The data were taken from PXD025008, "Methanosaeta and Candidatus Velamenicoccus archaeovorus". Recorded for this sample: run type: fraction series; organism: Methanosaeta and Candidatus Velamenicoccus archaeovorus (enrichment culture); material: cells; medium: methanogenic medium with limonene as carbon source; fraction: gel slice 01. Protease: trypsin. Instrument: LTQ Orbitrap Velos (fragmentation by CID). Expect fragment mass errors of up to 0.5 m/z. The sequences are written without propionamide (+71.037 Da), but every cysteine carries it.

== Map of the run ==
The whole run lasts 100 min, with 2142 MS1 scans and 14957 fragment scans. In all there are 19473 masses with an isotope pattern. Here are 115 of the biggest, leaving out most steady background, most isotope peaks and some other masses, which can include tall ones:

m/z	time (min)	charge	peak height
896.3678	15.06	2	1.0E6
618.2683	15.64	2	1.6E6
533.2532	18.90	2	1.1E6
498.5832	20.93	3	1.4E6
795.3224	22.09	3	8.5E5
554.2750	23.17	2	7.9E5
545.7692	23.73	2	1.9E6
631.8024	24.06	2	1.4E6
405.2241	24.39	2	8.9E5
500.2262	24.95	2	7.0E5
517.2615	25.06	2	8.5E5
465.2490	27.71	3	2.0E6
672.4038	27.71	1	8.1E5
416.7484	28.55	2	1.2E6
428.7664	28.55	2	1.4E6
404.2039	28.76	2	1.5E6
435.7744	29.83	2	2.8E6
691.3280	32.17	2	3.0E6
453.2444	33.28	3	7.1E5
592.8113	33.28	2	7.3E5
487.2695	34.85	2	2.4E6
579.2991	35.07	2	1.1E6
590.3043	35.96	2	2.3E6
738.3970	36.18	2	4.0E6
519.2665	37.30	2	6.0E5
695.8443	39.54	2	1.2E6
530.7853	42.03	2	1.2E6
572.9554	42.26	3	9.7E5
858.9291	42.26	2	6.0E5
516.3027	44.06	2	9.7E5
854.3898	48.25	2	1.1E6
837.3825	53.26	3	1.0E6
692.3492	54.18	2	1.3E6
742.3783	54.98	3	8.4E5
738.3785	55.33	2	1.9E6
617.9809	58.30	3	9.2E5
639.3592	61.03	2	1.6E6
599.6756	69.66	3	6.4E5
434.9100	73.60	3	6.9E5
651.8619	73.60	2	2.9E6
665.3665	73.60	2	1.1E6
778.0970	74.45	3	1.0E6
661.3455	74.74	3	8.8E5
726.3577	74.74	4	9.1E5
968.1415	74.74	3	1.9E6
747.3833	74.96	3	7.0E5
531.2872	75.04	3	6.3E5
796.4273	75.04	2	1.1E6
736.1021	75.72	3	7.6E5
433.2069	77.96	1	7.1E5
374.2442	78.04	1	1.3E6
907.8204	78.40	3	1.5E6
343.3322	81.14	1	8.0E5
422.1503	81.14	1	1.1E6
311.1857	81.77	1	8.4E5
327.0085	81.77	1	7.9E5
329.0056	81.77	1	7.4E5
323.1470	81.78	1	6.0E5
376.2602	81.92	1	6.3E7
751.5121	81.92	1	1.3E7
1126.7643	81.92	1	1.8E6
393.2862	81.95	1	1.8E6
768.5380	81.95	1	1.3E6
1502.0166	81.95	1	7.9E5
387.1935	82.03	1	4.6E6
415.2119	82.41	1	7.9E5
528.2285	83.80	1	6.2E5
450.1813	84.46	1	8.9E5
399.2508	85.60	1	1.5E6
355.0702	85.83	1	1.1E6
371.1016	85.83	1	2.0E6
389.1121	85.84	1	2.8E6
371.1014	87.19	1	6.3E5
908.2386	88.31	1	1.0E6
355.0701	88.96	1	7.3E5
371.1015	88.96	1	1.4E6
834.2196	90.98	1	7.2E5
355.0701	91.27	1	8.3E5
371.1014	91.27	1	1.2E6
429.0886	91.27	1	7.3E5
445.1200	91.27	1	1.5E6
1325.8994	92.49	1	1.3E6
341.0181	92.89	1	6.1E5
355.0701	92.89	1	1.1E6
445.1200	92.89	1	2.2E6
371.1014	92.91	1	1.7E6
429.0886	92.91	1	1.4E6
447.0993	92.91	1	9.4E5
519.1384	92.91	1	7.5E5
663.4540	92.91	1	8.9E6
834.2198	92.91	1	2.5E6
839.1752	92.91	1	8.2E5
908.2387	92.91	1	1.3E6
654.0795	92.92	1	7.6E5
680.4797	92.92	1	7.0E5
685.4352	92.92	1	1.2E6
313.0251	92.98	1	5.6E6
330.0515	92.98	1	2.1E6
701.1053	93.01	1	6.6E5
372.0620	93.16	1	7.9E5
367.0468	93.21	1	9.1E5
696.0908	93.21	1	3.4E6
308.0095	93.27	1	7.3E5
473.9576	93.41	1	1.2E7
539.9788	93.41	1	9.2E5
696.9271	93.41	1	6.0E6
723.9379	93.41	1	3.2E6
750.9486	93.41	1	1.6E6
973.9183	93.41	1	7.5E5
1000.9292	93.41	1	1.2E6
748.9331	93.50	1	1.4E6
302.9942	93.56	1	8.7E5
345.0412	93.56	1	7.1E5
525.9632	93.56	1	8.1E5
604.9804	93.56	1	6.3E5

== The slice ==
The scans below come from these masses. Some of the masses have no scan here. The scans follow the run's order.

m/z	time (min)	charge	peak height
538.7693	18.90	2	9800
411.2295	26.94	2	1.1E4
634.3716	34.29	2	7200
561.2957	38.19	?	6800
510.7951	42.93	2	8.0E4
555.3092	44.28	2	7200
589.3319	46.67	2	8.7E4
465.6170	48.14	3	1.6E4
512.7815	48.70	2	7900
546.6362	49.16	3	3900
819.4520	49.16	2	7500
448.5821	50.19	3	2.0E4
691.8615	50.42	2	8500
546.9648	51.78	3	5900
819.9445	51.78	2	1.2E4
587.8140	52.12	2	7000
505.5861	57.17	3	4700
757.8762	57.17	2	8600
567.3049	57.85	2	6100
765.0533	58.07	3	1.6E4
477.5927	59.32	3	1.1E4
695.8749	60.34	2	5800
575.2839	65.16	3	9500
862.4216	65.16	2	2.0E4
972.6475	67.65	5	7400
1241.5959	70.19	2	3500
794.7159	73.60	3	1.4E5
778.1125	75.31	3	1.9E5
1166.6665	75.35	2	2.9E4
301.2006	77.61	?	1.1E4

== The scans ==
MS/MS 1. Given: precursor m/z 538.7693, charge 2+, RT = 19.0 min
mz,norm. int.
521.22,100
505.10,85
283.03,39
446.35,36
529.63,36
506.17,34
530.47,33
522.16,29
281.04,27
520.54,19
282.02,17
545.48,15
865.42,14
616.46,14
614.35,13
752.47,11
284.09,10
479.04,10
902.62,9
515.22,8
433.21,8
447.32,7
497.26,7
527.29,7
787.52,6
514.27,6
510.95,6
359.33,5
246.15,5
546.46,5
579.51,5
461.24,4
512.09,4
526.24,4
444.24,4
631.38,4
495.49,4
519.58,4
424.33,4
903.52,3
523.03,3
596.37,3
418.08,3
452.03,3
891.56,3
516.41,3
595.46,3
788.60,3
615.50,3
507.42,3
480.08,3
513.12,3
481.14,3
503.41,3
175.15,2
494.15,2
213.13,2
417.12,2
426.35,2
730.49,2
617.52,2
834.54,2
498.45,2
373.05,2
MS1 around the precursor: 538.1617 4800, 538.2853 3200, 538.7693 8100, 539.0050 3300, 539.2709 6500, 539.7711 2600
Best match: SSDGNAVSIAR (near certain)
Annotated peaks: 359.33 is y3 | 433.21 is a5 | 444.24 is b5-NH3 | 446.35 is y4 | 447.32 is y4 M+1 | 461.24 is b5 | 514.27 is b6-H2O | 515.22 is b6-NH3 | 516.41 is b6-NH3 M+1 | 529.63 is prec-H2O++ | 545.48 is y5 | 546.46 is y5 M+1 | 614.35 is b7-NH3 | 615.50 is b7-NH3 M+1 | 616.46 is y6 | 617.52 is y6 M+1 | 631.38 is b7 | 730.49 is y7 | 787.52 is y8 | 788.60 is y8 M+1 | 902.62 is y9 | 903.52 is y9 M+1

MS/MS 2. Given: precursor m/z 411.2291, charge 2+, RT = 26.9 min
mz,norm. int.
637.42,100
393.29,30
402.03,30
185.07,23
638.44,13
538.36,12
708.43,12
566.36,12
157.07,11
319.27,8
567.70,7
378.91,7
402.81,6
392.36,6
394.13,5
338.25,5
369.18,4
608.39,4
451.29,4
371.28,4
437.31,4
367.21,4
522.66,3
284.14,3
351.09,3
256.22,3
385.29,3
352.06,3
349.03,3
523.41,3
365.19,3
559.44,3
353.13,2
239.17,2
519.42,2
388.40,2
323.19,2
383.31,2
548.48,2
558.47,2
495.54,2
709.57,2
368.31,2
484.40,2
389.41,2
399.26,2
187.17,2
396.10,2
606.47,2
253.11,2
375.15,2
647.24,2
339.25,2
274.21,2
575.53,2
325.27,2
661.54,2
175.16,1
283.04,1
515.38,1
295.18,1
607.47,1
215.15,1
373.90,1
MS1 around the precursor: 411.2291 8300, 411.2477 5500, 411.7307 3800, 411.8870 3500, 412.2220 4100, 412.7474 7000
Best match: LAADIYR (near certain)
Annotated peaks: 157.07 is y1-H2O or a2 | 185.07 is b2 | 256.22 is b3 | 338.25 is y2 | 371.28 is b4 | 402.03 is prec-H2O++ | 451.29 is y3 | 484.40 is b5 | 566.36 is y4 | 637.42 is y5 | 638.44 is y5 M+1 | 708.43 is y6 | 709.57 is y6 M+1

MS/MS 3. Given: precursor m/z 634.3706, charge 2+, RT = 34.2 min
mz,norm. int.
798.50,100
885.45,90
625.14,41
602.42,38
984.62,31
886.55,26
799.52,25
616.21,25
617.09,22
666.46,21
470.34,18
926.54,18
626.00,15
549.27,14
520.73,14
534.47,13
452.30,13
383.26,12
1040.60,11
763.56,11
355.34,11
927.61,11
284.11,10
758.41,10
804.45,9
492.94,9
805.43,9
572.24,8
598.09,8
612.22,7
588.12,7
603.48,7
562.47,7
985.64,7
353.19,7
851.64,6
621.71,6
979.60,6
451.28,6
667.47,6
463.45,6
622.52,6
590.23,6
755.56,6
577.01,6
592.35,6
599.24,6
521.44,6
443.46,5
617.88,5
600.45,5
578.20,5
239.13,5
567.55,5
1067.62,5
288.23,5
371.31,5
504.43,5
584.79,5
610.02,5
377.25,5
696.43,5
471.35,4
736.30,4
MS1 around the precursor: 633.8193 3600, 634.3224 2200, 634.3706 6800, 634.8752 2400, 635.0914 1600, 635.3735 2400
Best match: VAIVSPVPQTTR (near certain)
Annotated peaks: 284.11 is b3 | 355.34 is a4 | 377.25 is y3 | 383.26 is b4 | 443.46 is y8++ | 452.30 is b5-H2O | 470.34 is b5 | 471.35 is b5 M+1 | 492.94 is y9++ | 549.27 is y10++ or b6-H2O | 602.42 is y5 | 603.48 is y5 M+1 | 625.14 is prec-H2O++ | 666.46 is b7 | 667.47 is b7 M+1 | 763.56 is b8 | 798.50 is y7 | 799.52 is y7 M+1 | 885.45 is y8 | 886.55 is y8 M+1 | 984.62 is y9 | 985.64 is y9 M+1

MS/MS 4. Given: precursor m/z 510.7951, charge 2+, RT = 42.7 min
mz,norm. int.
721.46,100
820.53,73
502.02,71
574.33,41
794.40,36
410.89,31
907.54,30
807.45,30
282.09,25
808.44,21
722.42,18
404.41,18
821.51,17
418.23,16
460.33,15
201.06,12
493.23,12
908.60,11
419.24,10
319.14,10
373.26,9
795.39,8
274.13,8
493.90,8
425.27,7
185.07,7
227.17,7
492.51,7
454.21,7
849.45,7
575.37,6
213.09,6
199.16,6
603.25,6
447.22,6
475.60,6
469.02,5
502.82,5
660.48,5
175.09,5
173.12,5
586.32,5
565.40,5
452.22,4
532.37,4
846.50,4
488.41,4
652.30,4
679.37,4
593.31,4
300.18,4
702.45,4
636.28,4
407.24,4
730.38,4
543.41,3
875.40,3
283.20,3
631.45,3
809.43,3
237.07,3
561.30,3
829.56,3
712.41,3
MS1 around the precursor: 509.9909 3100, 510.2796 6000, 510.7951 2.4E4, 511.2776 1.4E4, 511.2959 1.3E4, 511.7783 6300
Best match: ISVFNSVVR (near certain)
Annotated peaks: 173.12 is a2 | 175.09 is y1 | 201.06 is b2 | 274.13 is y2 | 282.09 is b3-H2O | 300.18 is b3 | 373.26 is y3 | 410.89 is y7++ | 447.22 is b4 | 460.33 is y4 | 502.02 is prec-H2O++ | 543.41 is b5-H2O | 561.30 is b5 | 574.33 is y5 | 575.37 is y5 M+1 | 721.46 is y6 | 722.42 is y6 M+1 | 730.38 is b7-NH3 | 820.53 is y7 | 821.51 is y7 M+1 | 829.56 is b8-NH3 | 846.50 is b8 | 907.54 is y8 | 908.60 is y8 M+1

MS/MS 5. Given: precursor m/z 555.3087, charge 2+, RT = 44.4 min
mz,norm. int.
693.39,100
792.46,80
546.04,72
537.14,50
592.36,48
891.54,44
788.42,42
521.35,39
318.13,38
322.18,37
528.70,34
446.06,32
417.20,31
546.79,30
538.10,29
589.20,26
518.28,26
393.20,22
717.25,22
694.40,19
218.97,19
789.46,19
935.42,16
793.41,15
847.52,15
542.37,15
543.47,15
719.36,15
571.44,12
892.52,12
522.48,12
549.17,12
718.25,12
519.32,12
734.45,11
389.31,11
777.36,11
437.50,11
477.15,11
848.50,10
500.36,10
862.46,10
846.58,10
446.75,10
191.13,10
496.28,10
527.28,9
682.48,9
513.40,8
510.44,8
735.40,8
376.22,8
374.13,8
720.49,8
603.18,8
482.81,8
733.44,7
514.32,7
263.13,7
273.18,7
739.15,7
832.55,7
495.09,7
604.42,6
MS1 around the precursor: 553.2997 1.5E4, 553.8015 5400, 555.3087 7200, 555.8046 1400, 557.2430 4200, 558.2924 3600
Best match: AFVVTAQAFR (near certain)
Annotated peaks: 191.13 is a2 | 218.97 is b2 | 318.13 is b3 | 322.18 is y2 | 376.22 is y3-NH3 | 389.31 is a4 | 393.20 is y3 | 417.20 is b4 | 500.36 is b5-H2O | 518.28 is b5 | 519.32 is b5 M+1 | 521.35 is y4 | 522.48 is y4 M+1 | 546.04 is prec-H2O++ | 589.20 is b6 | 592.36 is y5 | 693.39 is y6 | 694.40 is y6 M+1 | 717.25 is b7 | 718.25 is b7 M+1 | 788.42 is b8 | 789.46 is b8 M+1 | 792.46 is y7 | 793.41 is y7 M+1 | 891.54 is y8 | 892.52 is y8 M+1 | 935.42 is b9

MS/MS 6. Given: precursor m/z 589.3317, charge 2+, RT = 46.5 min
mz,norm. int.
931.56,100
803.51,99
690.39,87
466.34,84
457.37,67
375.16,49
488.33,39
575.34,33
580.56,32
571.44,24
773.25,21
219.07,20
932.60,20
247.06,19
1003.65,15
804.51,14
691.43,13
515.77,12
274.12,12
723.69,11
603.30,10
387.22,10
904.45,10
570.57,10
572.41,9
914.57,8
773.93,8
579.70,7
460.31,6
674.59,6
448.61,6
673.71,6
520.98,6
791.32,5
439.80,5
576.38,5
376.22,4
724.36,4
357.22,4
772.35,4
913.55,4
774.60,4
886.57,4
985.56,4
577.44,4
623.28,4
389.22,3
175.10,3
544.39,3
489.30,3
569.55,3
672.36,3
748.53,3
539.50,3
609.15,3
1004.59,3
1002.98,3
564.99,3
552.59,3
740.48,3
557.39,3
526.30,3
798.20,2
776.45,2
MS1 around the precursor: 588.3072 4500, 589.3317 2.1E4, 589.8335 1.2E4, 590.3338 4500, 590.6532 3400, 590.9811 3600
Best match: FVQLDSTLVR (near certain)
Annotated peaks: 175.10 is y1 | 219.07 is a2 | 247.06 is b2 | 274.12 is y2 | 357.22 is b3-H2O | 375.16 is b3 | 376.22 is b3 M+1 | 387.22 is y3 | 457.37 is y8-H2O++ | 460.31 is a4 | 466.34 is y8++ | 488.33 is y4 or b4 | 515.77 is y9++ | 557.39 is y5-H2O | 575.34 is y5 | 576.38 is y5 M+1 | 580.56 is prec-H2O++ | 603.30 is b5 | 690.39 is y6 | 691.43 is y6 M+1 | 791.32 is b7 | 803.51 is y7 | 804.51 is y7 M+1 | 886.57 is b8-H2O | 904.45 is b8 | 913.55 is y8-H2O | 914.57 is y8-NH3 | 931.56 is y8 | 932.60 is y8 M+1 | 985.56 is b9-H2O | 1003.65 is b9 | 1004.59 is b9 M+1

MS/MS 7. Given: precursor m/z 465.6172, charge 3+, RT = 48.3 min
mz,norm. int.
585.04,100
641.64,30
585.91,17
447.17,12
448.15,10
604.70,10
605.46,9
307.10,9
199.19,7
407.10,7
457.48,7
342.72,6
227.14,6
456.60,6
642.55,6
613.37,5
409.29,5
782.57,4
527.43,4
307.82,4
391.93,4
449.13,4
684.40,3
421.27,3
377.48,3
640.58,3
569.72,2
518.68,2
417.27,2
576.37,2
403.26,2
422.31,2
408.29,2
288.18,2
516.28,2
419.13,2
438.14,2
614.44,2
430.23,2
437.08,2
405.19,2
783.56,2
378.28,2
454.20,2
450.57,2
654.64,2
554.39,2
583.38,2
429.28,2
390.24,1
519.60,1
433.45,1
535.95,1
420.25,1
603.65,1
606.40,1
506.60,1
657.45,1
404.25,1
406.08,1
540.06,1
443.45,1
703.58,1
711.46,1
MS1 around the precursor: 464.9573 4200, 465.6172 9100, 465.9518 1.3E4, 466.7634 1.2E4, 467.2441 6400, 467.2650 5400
Best match: ILDQLKAPVEIR (near certain)
Annotated peaks: 199.19 is a2 | 227.14 is b2 | 288.18 is y2 | 307.10 is y5++ | 342.72 is y6++ | 391.93 is b7++ | 417.27 is y3 | 516.28 is y4 | 527.43 is y9++ | 585.04 is y10++ | 613.37 is y5 | 614.44 is y5 M+1 | 641.64 is y11++ | 684.40 is y6 | 782.57 is b7 | 783.56 is b7 M+1

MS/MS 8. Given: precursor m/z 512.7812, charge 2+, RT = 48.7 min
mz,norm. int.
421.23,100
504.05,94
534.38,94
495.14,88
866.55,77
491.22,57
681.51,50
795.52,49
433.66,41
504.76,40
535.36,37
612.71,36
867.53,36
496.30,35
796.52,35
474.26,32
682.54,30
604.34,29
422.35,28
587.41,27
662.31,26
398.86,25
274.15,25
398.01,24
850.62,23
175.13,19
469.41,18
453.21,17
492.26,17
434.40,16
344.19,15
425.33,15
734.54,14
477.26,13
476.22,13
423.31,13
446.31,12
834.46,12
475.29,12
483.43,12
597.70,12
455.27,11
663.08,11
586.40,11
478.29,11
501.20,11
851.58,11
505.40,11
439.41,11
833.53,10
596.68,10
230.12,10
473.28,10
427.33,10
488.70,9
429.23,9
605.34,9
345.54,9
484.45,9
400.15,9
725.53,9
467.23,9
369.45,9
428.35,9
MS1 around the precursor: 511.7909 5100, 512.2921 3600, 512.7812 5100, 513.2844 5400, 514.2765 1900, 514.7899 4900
Best match: SAANFIFVR (near certain)
Annotated peaks: 175.13 is y1 | 230.12 is b3 | 274.15 is y2 | 344.19 is b4 | 421.23 is y3 | 422.35 is y3 M+1 | 433.66 is y7++ | 469.41 is y8++ | 473.28 is b5-H2O | 474.26 is b5-NH3 | 475.29 is b5-NH3 M+1 | 491.22 is b5 | 492.26 is b5 M+1 | 504.05 is prec-H2O++ | 534.38 is y4 | 535.36 is y4 M+1 | 586.40 is b6-H2O | 604.34 is b6 | 605.34 is b6 M+1 | 681.51 is y5 | 795.52 is y6 | 850.62 is b8 | 851.58 is b8 M+1 | 866.55 is y7 | 867.53 is y7 M+1

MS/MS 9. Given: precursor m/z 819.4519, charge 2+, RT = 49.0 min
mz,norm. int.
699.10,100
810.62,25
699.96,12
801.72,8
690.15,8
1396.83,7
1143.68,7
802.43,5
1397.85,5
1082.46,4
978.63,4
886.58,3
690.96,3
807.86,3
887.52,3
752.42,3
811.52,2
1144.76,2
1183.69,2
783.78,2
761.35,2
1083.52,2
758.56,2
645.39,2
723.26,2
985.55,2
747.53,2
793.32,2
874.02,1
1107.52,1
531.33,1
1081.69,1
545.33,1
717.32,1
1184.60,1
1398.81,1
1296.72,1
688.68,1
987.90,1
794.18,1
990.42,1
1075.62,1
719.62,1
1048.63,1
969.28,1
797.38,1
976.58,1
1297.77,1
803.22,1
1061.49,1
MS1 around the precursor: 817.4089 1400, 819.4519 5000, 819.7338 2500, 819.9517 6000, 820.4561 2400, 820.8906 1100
Best match: QIPGVGTVQLNGGLER (very likely)
Annotated peaks: 690.15 is y14-H2O++ | 699.10 is y14++ | 752.42 is b8 | 810.62 is prec-H2O++ | 886.58 is y8 | 1143.68 is y11 | 1144.76 is y11 M+1 | 1396.83 is y14 | 1397.85 is y14 M+1

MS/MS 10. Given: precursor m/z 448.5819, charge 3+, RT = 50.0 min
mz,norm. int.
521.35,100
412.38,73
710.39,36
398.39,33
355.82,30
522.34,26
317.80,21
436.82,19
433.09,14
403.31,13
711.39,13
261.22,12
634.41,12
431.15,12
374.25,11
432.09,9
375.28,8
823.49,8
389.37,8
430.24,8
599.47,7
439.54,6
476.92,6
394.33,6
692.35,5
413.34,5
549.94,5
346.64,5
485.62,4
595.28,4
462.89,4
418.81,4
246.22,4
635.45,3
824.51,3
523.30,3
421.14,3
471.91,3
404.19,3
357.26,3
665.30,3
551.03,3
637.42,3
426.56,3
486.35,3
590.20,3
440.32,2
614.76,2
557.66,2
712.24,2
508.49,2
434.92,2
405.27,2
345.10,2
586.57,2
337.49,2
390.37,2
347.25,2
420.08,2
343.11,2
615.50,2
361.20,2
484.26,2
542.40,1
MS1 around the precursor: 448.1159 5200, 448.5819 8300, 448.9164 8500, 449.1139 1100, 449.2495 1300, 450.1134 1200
Best match: GIHLSSDIFQVK (near certain)
Annotated peaks: 246.22 is y2 | 261.22 is y4++ | 317.80 is y5++ | 355.82 is b7++ | 357.26 is y3-NH3 | 374.25 is y3 | 403.31 is b4-H2O or b8-H2O++ | 412.38 is b8++ | 418.81 is y7++ | 521.35 is y4 | 522.34 is y4 M+1 | 549.94 is b10++ | 595.28 is b6 | 599.47 is b11++ | 634.41 is y5 | 635.45 is y5 M+1 | 692.35 is b7-H2O | 710.39 is b7 | 711.39 is b7 M+1 | 823.49 is b8 | 824.51 is b8 M+1

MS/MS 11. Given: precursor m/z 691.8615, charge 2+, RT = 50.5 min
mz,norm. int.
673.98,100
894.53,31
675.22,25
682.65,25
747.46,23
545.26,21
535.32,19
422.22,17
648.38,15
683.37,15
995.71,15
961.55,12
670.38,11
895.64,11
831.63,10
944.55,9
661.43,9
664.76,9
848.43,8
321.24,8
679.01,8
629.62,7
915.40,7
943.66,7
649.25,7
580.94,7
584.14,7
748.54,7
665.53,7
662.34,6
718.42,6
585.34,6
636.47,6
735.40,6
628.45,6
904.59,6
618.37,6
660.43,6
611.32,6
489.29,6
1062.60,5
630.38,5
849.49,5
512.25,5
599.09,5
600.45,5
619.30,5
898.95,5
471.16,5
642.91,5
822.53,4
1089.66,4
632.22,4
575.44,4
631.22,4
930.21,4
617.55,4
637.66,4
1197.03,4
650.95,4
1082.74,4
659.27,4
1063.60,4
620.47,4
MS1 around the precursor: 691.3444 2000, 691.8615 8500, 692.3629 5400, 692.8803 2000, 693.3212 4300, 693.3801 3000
Best match: ADNSTFVLLTSSK (near certain)
Annotated peaks: 321.24 is y3 | 422.22 is y4 | 471.16 is b5-H2O | 489.29 is b5 | 535.32 is y5 | 648.38 is y6 | 649.25 is y6 M+1 | 682.65 is prec-H2O++ | 735.40 is b7 | 747.46 is y7 | 748.54 is y7 M+1 | 848.43 is b8 | 849.49 is b8 M+1 | 894.53 is y8 | 895.64 is y8 M+1 | 944.55 is b9-NH3 | 961.55 is b9 | 995.71 is y9 | 1062.60 is b10 | 1063.60 is b10 M+1 | 1082.74 is y10

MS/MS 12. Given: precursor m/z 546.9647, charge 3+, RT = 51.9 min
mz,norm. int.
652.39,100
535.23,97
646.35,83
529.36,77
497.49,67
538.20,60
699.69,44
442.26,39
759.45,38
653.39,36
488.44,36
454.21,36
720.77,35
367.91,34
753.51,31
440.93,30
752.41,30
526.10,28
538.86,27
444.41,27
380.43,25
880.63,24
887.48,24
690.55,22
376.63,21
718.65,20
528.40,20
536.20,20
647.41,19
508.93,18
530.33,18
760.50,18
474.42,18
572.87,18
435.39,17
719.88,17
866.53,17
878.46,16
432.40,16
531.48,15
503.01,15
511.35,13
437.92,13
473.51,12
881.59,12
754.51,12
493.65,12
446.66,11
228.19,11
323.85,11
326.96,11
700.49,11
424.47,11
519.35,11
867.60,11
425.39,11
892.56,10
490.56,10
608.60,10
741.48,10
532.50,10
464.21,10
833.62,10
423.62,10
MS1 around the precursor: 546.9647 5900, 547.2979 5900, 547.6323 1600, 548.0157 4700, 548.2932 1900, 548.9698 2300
Best match: QIPGVGTVQLN(deam)GGLER (near certain)
Annotated peaks: 323.85 is y6++ | 367.91 is b8-H2O++ | 380.43 is y7++ | 440.93 is b9++ | 444.41 is y8++ | 474.42 is y4 | 488.44 is b10-H2O++ | 497.49 is b10++ | 572.87 is y11++ | 646.35 is y6 | 647.41 is y6 M+1 | 699.69 is y14++ | 752.41 is b8 | 759.45 is y7 | 760.50 is y7 M+1 | 887.48 is y8

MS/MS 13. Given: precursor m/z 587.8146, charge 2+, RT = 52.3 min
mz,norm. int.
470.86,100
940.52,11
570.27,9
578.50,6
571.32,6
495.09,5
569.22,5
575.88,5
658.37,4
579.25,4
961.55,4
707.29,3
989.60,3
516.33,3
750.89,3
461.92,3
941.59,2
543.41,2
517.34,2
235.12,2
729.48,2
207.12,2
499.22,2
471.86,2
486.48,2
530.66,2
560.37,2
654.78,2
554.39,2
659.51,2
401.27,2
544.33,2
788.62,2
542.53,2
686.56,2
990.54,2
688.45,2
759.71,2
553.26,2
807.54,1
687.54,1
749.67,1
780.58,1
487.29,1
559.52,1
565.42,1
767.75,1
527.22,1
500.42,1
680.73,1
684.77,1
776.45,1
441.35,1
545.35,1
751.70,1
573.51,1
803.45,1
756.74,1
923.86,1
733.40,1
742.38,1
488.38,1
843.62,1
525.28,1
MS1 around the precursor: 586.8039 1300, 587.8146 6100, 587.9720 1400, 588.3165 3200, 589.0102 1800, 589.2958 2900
Best match: SFPNAAADLLR (near certain)
Annotated peaks: 207.12 is a2 | 235.12 is b2 | 470.86 is y9++ | 516.33 is y4 | 560.37 is a6 | 570.27 is b6-H2O | 658.37 is y6 | 659.51 is y6 M+1 | 729.48 is y7 | 940.52 is y9 | 941.59 is y9 M+1

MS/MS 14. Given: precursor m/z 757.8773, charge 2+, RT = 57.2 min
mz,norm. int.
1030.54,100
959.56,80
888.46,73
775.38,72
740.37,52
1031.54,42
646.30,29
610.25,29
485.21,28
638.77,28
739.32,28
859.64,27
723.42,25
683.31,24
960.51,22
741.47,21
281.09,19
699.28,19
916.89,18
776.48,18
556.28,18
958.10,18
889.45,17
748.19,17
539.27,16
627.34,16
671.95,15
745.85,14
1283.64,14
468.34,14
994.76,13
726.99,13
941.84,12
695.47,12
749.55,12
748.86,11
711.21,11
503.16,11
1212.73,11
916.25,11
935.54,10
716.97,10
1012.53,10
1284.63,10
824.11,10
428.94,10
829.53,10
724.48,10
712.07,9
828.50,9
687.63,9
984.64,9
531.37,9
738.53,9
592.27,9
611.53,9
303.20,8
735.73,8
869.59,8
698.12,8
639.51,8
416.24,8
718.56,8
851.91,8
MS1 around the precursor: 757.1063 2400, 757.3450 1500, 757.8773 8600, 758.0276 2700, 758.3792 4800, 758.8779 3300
Best match: AADNIAALEDDIAGR (near certain)
Annotated peaks: 303.20 is y3 | 416.24 is y4 | 485.21 is b5 | 531.37 is y5 | 539.27 is b6-NH3 | 556.28 is b6 | 610.25 is b7-NH3 | 627.34 is b7 | 646.30 is y6 | 723.42 is b8-NH3 | 724.48 is b8-NH3 M+1 | 740.37 is b8 | 741.47 is b8 M+1 | 748.86 is prec-H2O++ | 775.38 is y7 | 776.48 is y7 M+1 | 869.59 is b9 | 888.46 is y8 | 889.45 is y8 M+1 | 959.56 is y9 | 960.51 is y9 M+1 | 1012.53 is y10-H2O | 1030.54 is y10 | 1031.54 is y10 M+1 | 1212.73 is b12 | 1283.64 is b13 | 1284.63 is b13 M+1

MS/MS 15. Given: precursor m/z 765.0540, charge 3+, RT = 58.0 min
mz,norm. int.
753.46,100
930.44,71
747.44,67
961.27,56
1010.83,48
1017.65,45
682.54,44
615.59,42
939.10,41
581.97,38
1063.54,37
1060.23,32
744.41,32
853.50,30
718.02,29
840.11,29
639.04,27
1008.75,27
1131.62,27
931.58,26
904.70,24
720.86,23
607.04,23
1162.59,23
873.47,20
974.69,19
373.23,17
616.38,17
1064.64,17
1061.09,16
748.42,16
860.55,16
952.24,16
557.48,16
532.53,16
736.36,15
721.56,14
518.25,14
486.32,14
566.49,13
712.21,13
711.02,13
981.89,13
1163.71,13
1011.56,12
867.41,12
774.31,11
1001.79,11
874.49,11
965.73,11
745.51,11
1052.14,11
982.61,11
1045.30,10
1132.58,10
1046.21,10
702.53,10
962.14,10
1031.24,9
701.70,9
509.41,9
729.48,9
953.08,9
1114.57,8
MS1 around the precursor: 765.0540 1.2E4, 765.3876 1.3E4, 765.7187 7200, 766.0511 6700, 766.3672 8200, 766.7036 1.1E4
Best match: ATDIHWEPIVNSGEEEIVVR (near certain)
Annotated peaks: 373.23 is y3 | 486.32 is y4 | 509.41 is y9++ | 566.49 is y10++ | 581.97 is b10++ | 615.59 is y5 or y11++ | 639.04 is b11++ | 682.54 is b12++ | 711.02 is b13++ | 720.86 is y13++ | 744.41 is y6 | 745.51 is y6 M+1 | 840.11 is b15++ | 853.50 is b7 | 873.47 is y7 | 874.49 is y7 M+1 | 904.70 is b16++ | 930.44 is y8 | 931.58 is y8 M+1 | 961.27 is b17++ | 1010.83 is b18++ | 1017.65 is y9 | 1060.23 is b19++ | 1063.54 is b9 | 1064.64 is b9 M+1 | 1114.57 is y10-NH3 | 1131.62 is y10 | 1132.58 is y10 M+1 | 1162.59 is b10 | 1163.71 is b10 M+1

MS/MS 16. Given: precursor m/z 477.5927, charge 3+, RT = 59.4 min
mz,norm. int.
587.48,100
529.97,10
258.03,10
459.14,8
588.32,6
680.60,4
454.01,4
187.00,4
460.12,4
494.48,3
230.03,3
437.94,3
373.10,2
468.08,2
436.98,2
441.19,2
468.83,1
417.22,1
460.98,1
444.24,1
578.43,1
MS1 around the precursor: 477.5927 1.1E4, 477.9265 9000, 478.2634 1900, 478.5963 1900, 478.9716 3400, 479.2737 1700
Best match: AWDALEELKLSR (very likely)
Annotated peaks: 230.03 is a2 | 258.03 is b2 | 437.94 is y7++ | 444.24 is b4 | 454.01 is y11+++ | 494.48 is y8++ | 529.97 is y9++ | 587.48 is y10++ | 680.60 is y11++

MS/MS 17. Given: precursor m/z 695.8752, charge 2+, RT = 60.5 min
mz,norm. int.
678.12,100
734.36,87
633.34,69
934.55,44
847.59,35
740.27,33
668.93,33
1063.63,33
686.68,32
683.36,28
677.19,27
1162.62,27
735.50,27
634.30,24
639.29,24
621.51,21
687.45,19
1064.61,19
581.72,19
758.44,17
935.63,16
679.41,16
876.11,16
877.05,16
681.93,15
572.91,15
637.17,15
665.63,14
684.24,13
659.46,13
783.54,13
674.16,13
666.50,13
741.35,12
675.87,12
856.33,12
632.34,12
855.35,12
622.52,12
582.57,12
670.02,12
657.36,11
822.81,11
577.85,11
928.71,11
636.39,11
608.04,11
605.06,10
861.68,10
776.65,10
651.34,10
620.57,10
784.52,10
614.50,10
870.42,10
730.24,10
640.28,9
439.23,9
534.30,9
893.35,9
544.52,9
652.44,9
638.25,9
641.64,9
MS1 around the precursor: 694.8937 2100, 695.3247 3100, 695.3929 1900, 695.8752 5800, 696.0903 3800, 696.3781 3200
Best match: EVVESLTPFLEK (near certain)
Annotated peaks: 439.23 is b4-H2O | 633.34 is y5 | 634.30 is y5 M+1 | 657.36 is b6 | 686.68 is prec-H2O++ | 734.36 is y6 | 735.50 is y6 M+1 | 758.44 is b7 | 847.59 is y7 | 934.55 is y8 | 935.63 is y8 M+1 | 1063.63 is y9 | 1064.61 is y9 M+1 | 1162.62 is y10

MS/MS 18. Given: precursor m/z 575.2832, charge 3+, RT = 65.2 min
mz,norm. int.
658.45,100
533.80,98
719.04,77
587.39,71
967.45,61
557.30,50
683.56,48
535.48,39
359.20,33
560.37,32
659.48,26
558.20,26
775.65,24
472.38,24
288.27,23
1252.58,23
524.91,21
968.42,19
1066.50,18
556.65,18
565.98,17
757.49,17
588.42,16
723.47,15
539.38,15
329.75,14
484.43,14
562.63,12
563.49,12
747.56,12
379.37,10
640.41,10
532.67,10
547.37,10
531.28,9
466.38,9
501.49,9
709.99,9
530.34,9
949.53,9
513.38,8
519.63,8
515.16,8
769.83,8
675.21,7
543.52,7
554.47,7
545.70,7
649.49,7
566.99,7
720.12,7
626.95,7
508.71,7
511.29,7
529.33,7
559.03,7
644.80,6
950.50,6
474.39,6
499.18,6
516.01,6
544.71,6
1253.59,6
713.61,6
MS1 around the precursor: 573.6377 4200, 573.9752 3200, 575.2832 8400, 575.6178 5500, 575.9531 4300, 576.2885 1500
Best match: TETIDYDEVADLALR (near certain)
Annotated peaks: 288.27 is y2 | 329.75 is y6++ | 359.20 is y3 | 379.37 is y7++ | 472.38 is y4 | 484.43 is b8++ | 501.49 is y9++ | 524.91 is b9-H2O++ | 533.80 is b9++ | 560.37 is b5 or b10-H2O++ | 587.39 is y5 | 588.42 is y5 M+1 | 626.95 is b11++ | 640.41 is y11++ or y6-H2O | 658.45 is y6 | 659.48 is y6 M+1 | 683.56 is b12++ | 709.99 is b13-H2O++ | 719.04 is b13++ | 723.47 is b6 | 747.56 is y13++ | 757.49 is y7 | 775.65 is b14++ | 967.45 is b8 | 968.42 is b8 M+1 | 1066.50 is b9 | 1252.58 is b11 | 1253.59 is b11 M+1

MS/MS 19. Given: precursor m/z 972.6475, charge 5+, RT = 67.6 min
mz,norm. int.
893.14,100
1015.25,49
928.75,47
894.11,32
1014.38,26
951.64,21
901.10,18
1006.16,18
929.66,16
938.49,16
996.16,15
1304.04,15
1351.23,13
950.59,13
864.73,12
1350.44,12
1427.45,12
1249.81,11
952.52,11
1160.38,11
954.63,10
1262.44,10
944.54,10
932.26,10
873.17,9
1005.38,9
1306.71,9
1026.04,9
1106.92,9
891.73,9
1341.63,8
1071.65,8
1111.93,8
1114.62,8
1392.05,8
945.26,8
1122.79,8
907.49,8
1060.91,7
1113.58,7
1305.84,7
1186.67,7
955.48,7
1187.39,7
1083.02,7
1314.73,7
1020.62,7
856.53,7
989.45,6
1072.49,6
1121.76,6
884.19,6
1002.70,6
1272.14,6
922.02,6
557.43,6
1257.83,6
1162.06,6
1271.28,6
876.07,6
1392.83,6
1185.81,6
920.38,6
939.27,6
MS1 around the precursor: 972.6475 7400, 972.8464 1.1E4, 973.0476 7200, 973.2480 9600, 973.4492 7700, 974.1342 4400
Best match: unknown

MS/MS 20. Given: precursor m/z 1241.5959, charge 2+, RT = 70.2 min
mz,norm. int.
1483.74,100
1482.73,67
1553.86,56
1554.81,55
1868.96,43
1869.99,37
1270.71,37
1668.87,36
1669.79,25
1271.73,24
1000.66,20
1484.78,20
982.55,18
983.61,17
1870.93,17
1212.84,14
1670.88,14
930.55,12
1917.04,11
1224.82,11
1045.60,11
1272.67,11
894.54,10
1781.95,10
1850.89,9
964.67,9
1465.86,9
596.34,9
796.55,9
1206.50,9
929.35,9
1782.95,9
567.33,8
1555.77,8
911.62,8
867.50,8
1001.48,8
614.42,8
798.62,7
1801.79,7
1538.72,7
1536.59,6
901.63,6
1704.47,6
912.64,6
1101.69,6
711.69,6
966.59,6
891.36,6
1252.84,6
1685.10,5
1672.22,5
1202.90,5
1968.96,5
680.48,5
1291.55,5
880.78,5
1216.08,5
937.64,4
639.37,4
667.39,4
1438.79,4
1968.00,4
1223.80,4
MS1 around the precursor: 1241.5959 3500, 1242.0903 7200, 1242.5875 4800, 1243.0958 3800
Best match: WLNTVSLDAPDPEDFTNGTYVK (near certain)
Annotated peaks: 567.33 is y5 | 596.34 is b5-H2O | 614.42 is b5 | 796.55 is b7-H2O | 901.63 is a8 | 911.62 is b8-H2O or y8-H2O | 982.55 is b9-H2O | 1000.66 is b9 | 1001.48 is b9 M+1 | 1212.84 is b11 | 1252.84 is y11-H2O | 1270.71 is y11 | 1271.73 is y11 M+1 | 1438.79 is b13 | 1465.86 is y13-NH3 | 1482.73 is y13 | 1553.86 is y14 | 1554.81 is y14 M+1 | 1668.87 is y15 | 1669.79 is y15 M+1 | 1781.95 is y16 | 1782.95 is y16 M+1 | 1850.89 is y17-H2O | 1868.96 is y17 | 1869.99 is y17 M+1 | 1968.00 is y18 | 1968.96 is y18 M+1

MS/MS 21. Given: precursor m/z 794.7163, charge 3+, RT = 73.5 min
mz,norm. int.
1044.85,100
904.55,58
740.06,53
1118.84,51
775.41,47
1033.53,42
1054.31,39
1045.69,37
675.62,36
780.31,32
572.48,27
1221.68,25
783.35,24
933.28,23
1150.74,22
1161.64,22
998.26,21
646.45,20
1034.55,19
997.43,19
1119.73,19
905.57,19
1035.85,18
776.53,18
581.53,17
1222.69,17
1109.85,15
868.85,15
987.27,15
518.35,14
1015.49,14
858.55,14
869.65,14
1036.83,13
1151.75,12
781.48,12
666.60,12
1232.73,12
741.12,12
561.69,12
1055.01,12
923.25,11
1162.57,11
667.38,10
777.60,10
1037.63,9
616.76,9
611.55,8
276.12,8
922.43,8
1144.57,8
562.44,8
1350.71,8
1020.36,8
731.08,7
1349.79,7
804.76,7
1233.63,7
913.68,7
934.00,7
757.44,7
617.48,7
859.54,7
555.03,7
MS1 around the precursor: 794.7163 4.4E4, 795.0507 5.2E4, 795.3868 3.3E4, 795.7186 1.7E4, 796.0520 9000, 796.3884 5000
Best match: FFDEQIKELAQEEEQEIEK (near certain)
Annotated peaks: 276.12 is y2 | 518.35 is y4 | 572.48 is y9-H2O++ | 581.53 is y9++ | 611.55 is b10++ | 616.76 is y10++ | 646.45 is y5 | 666.60 is b11-H2O++ | 675.62 is b11++ | 731.08 is b12-H2O++ | 740.06 is b12++ | 757.44 is y6-H2O | 775.41 is y6 | 776.53 is y6 M+1 | 780.31 is b6 | 781.48 is b6 M+1 | 804.76 is b13++ | 858.55 is y14++ | 868.85 is b14++ | 904.55 is y7 | 905.57 is y7 M+1 | 913.68 is y15-H2O++ | 922.43 is y15++ | 933.28 is b15++ | 987.27 is y16++ | 997.43 is b16++ | 1015.49 is y8-H2O | 1033.53 is y8 | 1034.55 is y8 M+1 | 1044.85 is y17++ | 1054.31 is b17++ | 1118.84 is b18++ | 1144.57 is y9-NH3 | 1150.74 is b9 | 1151.75 is b9 M+1 | 1161.64 is y9 | 1162.57 is y9 M+1 | 1221.68 is b10 | 1222.69 is b10 M+1 | 1232.73 is y10 | 1233.63 is y10 M+1 | 1349.79 is b11 | 1350.71 is b11 M+1

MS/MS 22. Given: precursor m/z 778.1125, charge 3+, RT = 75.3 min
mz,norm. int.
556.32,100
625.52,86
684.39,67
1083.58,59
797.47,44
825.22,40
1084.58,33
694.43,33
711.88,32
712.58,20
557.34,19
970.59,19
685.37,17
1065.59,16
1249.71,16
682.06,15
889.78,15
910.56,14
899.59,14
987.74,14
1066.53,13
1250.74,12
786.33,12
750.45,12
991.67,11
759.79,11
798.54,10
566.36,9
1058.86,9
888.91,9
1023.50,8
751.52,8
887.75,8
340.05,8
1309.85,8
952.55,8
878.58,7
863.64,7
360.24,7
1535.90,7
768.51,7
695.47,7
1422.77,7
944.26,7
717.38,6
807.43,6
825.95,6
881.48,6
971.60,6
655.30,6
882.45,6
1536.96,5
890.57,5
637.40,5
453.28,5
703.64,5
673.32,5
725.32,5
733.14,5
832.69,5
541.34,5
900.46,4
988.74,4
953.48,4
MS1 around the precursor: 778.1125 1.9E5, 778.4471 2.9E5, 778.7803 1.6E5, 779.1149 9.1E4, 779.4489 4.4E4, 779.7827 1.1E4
Best match: SEAASLNIIAIPEILIQPVGQR (near certain)
Annotated peaks: 360.24 is y3 | 541.34 is b6-H2O | 556.32 is y5 | 557.34 is y5 M+1 | 625.52 is y11++ | 673.32 is b7 | 682.06 is y12++ | 684.39 is y6 | 685.37 is y6 M+1 | 711.88 is b14++ | 717.38 is y13++ | 786.33 is b8 | 797.47 is y7 | 798.54 is y7 M+1 | 825.22 is b16++ | 878.58 is y16-H2O++ | 881.48 is b9-H2O | 887.75 is y16++ | 888.91 is b17++ | 899.59 is b9 | 900.46 is b9 M+1 | 910.56 is y8 | 944.26 is y17++ | 952.55 is b10-H2O | 970.59 is b10 | 971.60 is b10 M+1 | 987.74 is y18++ | 1023.50 is y9 or y19++ | 1058.86 is y20++ | 1065.59 is b11-H2O | 1066.53 is b11-H2O M+1 | 1083.58 is b11 | 1084.58 is b11 M+1 | 1249.71 is y11 | 1250.74 is y11 M+1 | 1309.85 is b13 | 1422.77 is b14 | 1535.90 is b15 | 1536.96 is b15 M+1

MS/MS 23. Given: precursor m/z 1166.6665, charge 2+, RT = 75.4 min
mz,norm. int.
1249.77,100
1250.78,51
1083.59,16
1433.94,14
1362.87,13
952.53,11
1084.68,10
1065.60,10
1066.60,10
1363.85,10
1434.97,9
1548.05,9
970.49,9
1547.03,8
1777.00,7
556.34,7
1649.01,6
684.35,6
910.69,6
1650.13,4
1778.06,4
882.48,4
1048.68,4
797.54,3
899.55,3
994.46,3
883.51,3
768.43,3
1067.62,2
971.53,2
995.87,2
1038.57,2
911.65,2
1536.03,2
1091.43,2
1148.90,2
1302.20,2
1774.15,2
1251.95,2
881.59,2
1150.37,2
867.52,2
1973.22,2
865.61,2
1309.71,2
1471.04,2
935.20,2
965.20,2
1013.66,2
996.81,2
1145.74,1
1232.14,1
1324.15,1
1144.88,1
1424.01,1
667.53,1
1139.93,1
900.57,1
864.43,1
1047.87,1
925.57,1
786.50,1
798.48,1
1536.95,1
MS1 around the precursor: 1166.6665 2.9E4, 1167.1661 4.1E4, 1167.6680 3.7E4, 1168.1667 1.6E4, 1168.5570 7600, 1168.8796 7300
The same neutral mass as scan 22, at another charge and at about the same time. The peaks in common include scan 22's b11, b13, b15, y5, y6, y7, y8 and y11.
Best match: SEAASLNIIAIPEILIQPVGQR (near certain)
Annotated peaks: 556.34 is y5 | 684.35 is y6 | 768.43 is b8-H2O | 786.50 is b8 | 797.54 is y7 | 798.48 is y7 M+1 | 882.48 is b9-NH3 | 883.51 is b9-NH3 M+1 | 899.55 is b9 | 900.57 is b9 M+1 | 910.69 is y8 | 911.65 is y8 M+1 | 952.53 is b10-H2O | 970.49 is b10 | 971.53 is b10 M+1 | 1065.60 is b11-H2O | 1083.59 is b11 | 1084.68 is b11 M+1 | 1249.77 is y11 | 1250.78 is y11 M+1 | 1309.71 is b13 | 1362.87 is y12 | 1363.85 is y12 M+1 | 1433.94 is y13 | 1434.97 is y13 M+1 | 1536.03 is b15 | 1536.95 is b15 M+1 | 1547.03 is y14 | 1548.05 is y14 M+1 | 1649.01 is b16 | 1650.13 is b16 M+1 | 1777.00 is b17 | 1778.06 is b17 M+1 | 1973.22 is b19

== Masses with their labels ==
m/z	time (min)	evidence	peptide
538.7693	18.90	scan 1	SSDGNAVSIAR
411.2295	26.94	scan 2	LAADIYR
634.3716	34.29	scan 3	VAIVSPVPQTTR
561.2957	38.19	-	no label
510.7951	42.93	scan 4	ISVFNSVVR
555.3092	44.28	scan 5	AFVVTAQAFR
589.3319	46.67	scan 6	FVQLDSTLVR
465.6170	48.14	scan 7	ILDQLKAPVEIR
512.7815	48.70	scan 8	SAANFIFVR
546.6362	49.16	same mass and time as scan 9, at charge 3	QIPGVGTVQLNGGLER
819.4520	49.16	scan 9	QIPGVGTVQLNGGLER
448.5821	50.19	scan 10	GIHLSSDIFQVK
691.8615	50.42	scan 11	ADNSTFVLLTSSK
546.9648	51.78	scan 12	QIPGVGTVQLN(deam)GGLER
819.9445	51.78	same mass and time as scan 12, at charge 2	QIPGVGTVQLN(deam)GGLER
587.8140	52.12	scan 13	SFPNAAADLLR
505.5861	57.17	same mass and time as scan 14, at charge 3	AADNIAALEDDIAGR
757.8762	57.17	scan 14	AADNIAALEDDIAGR
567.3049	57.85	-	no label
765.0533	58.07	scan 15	ATDIHWEPIVNSGEEEIVVR
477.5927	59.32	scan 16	AWDALEELKLSR
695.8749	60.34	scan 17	EVVESLTPFLEK
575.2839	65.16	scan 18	TETIDYDEVADLALR
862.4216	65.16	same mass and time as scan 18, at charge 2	TETIDYDEVADLALR
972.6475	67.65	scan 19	no label
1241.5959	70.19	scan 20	WLNTVSLDAPDPEDFTNGTYVK
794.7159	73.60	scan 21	FFDEQIKELAQEEEQEIEK
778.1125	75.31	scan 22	SEAASLNIIAIPEILIQPVGQR
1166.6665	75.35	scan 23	SEAASLNIIAIPEILIQPVGQR
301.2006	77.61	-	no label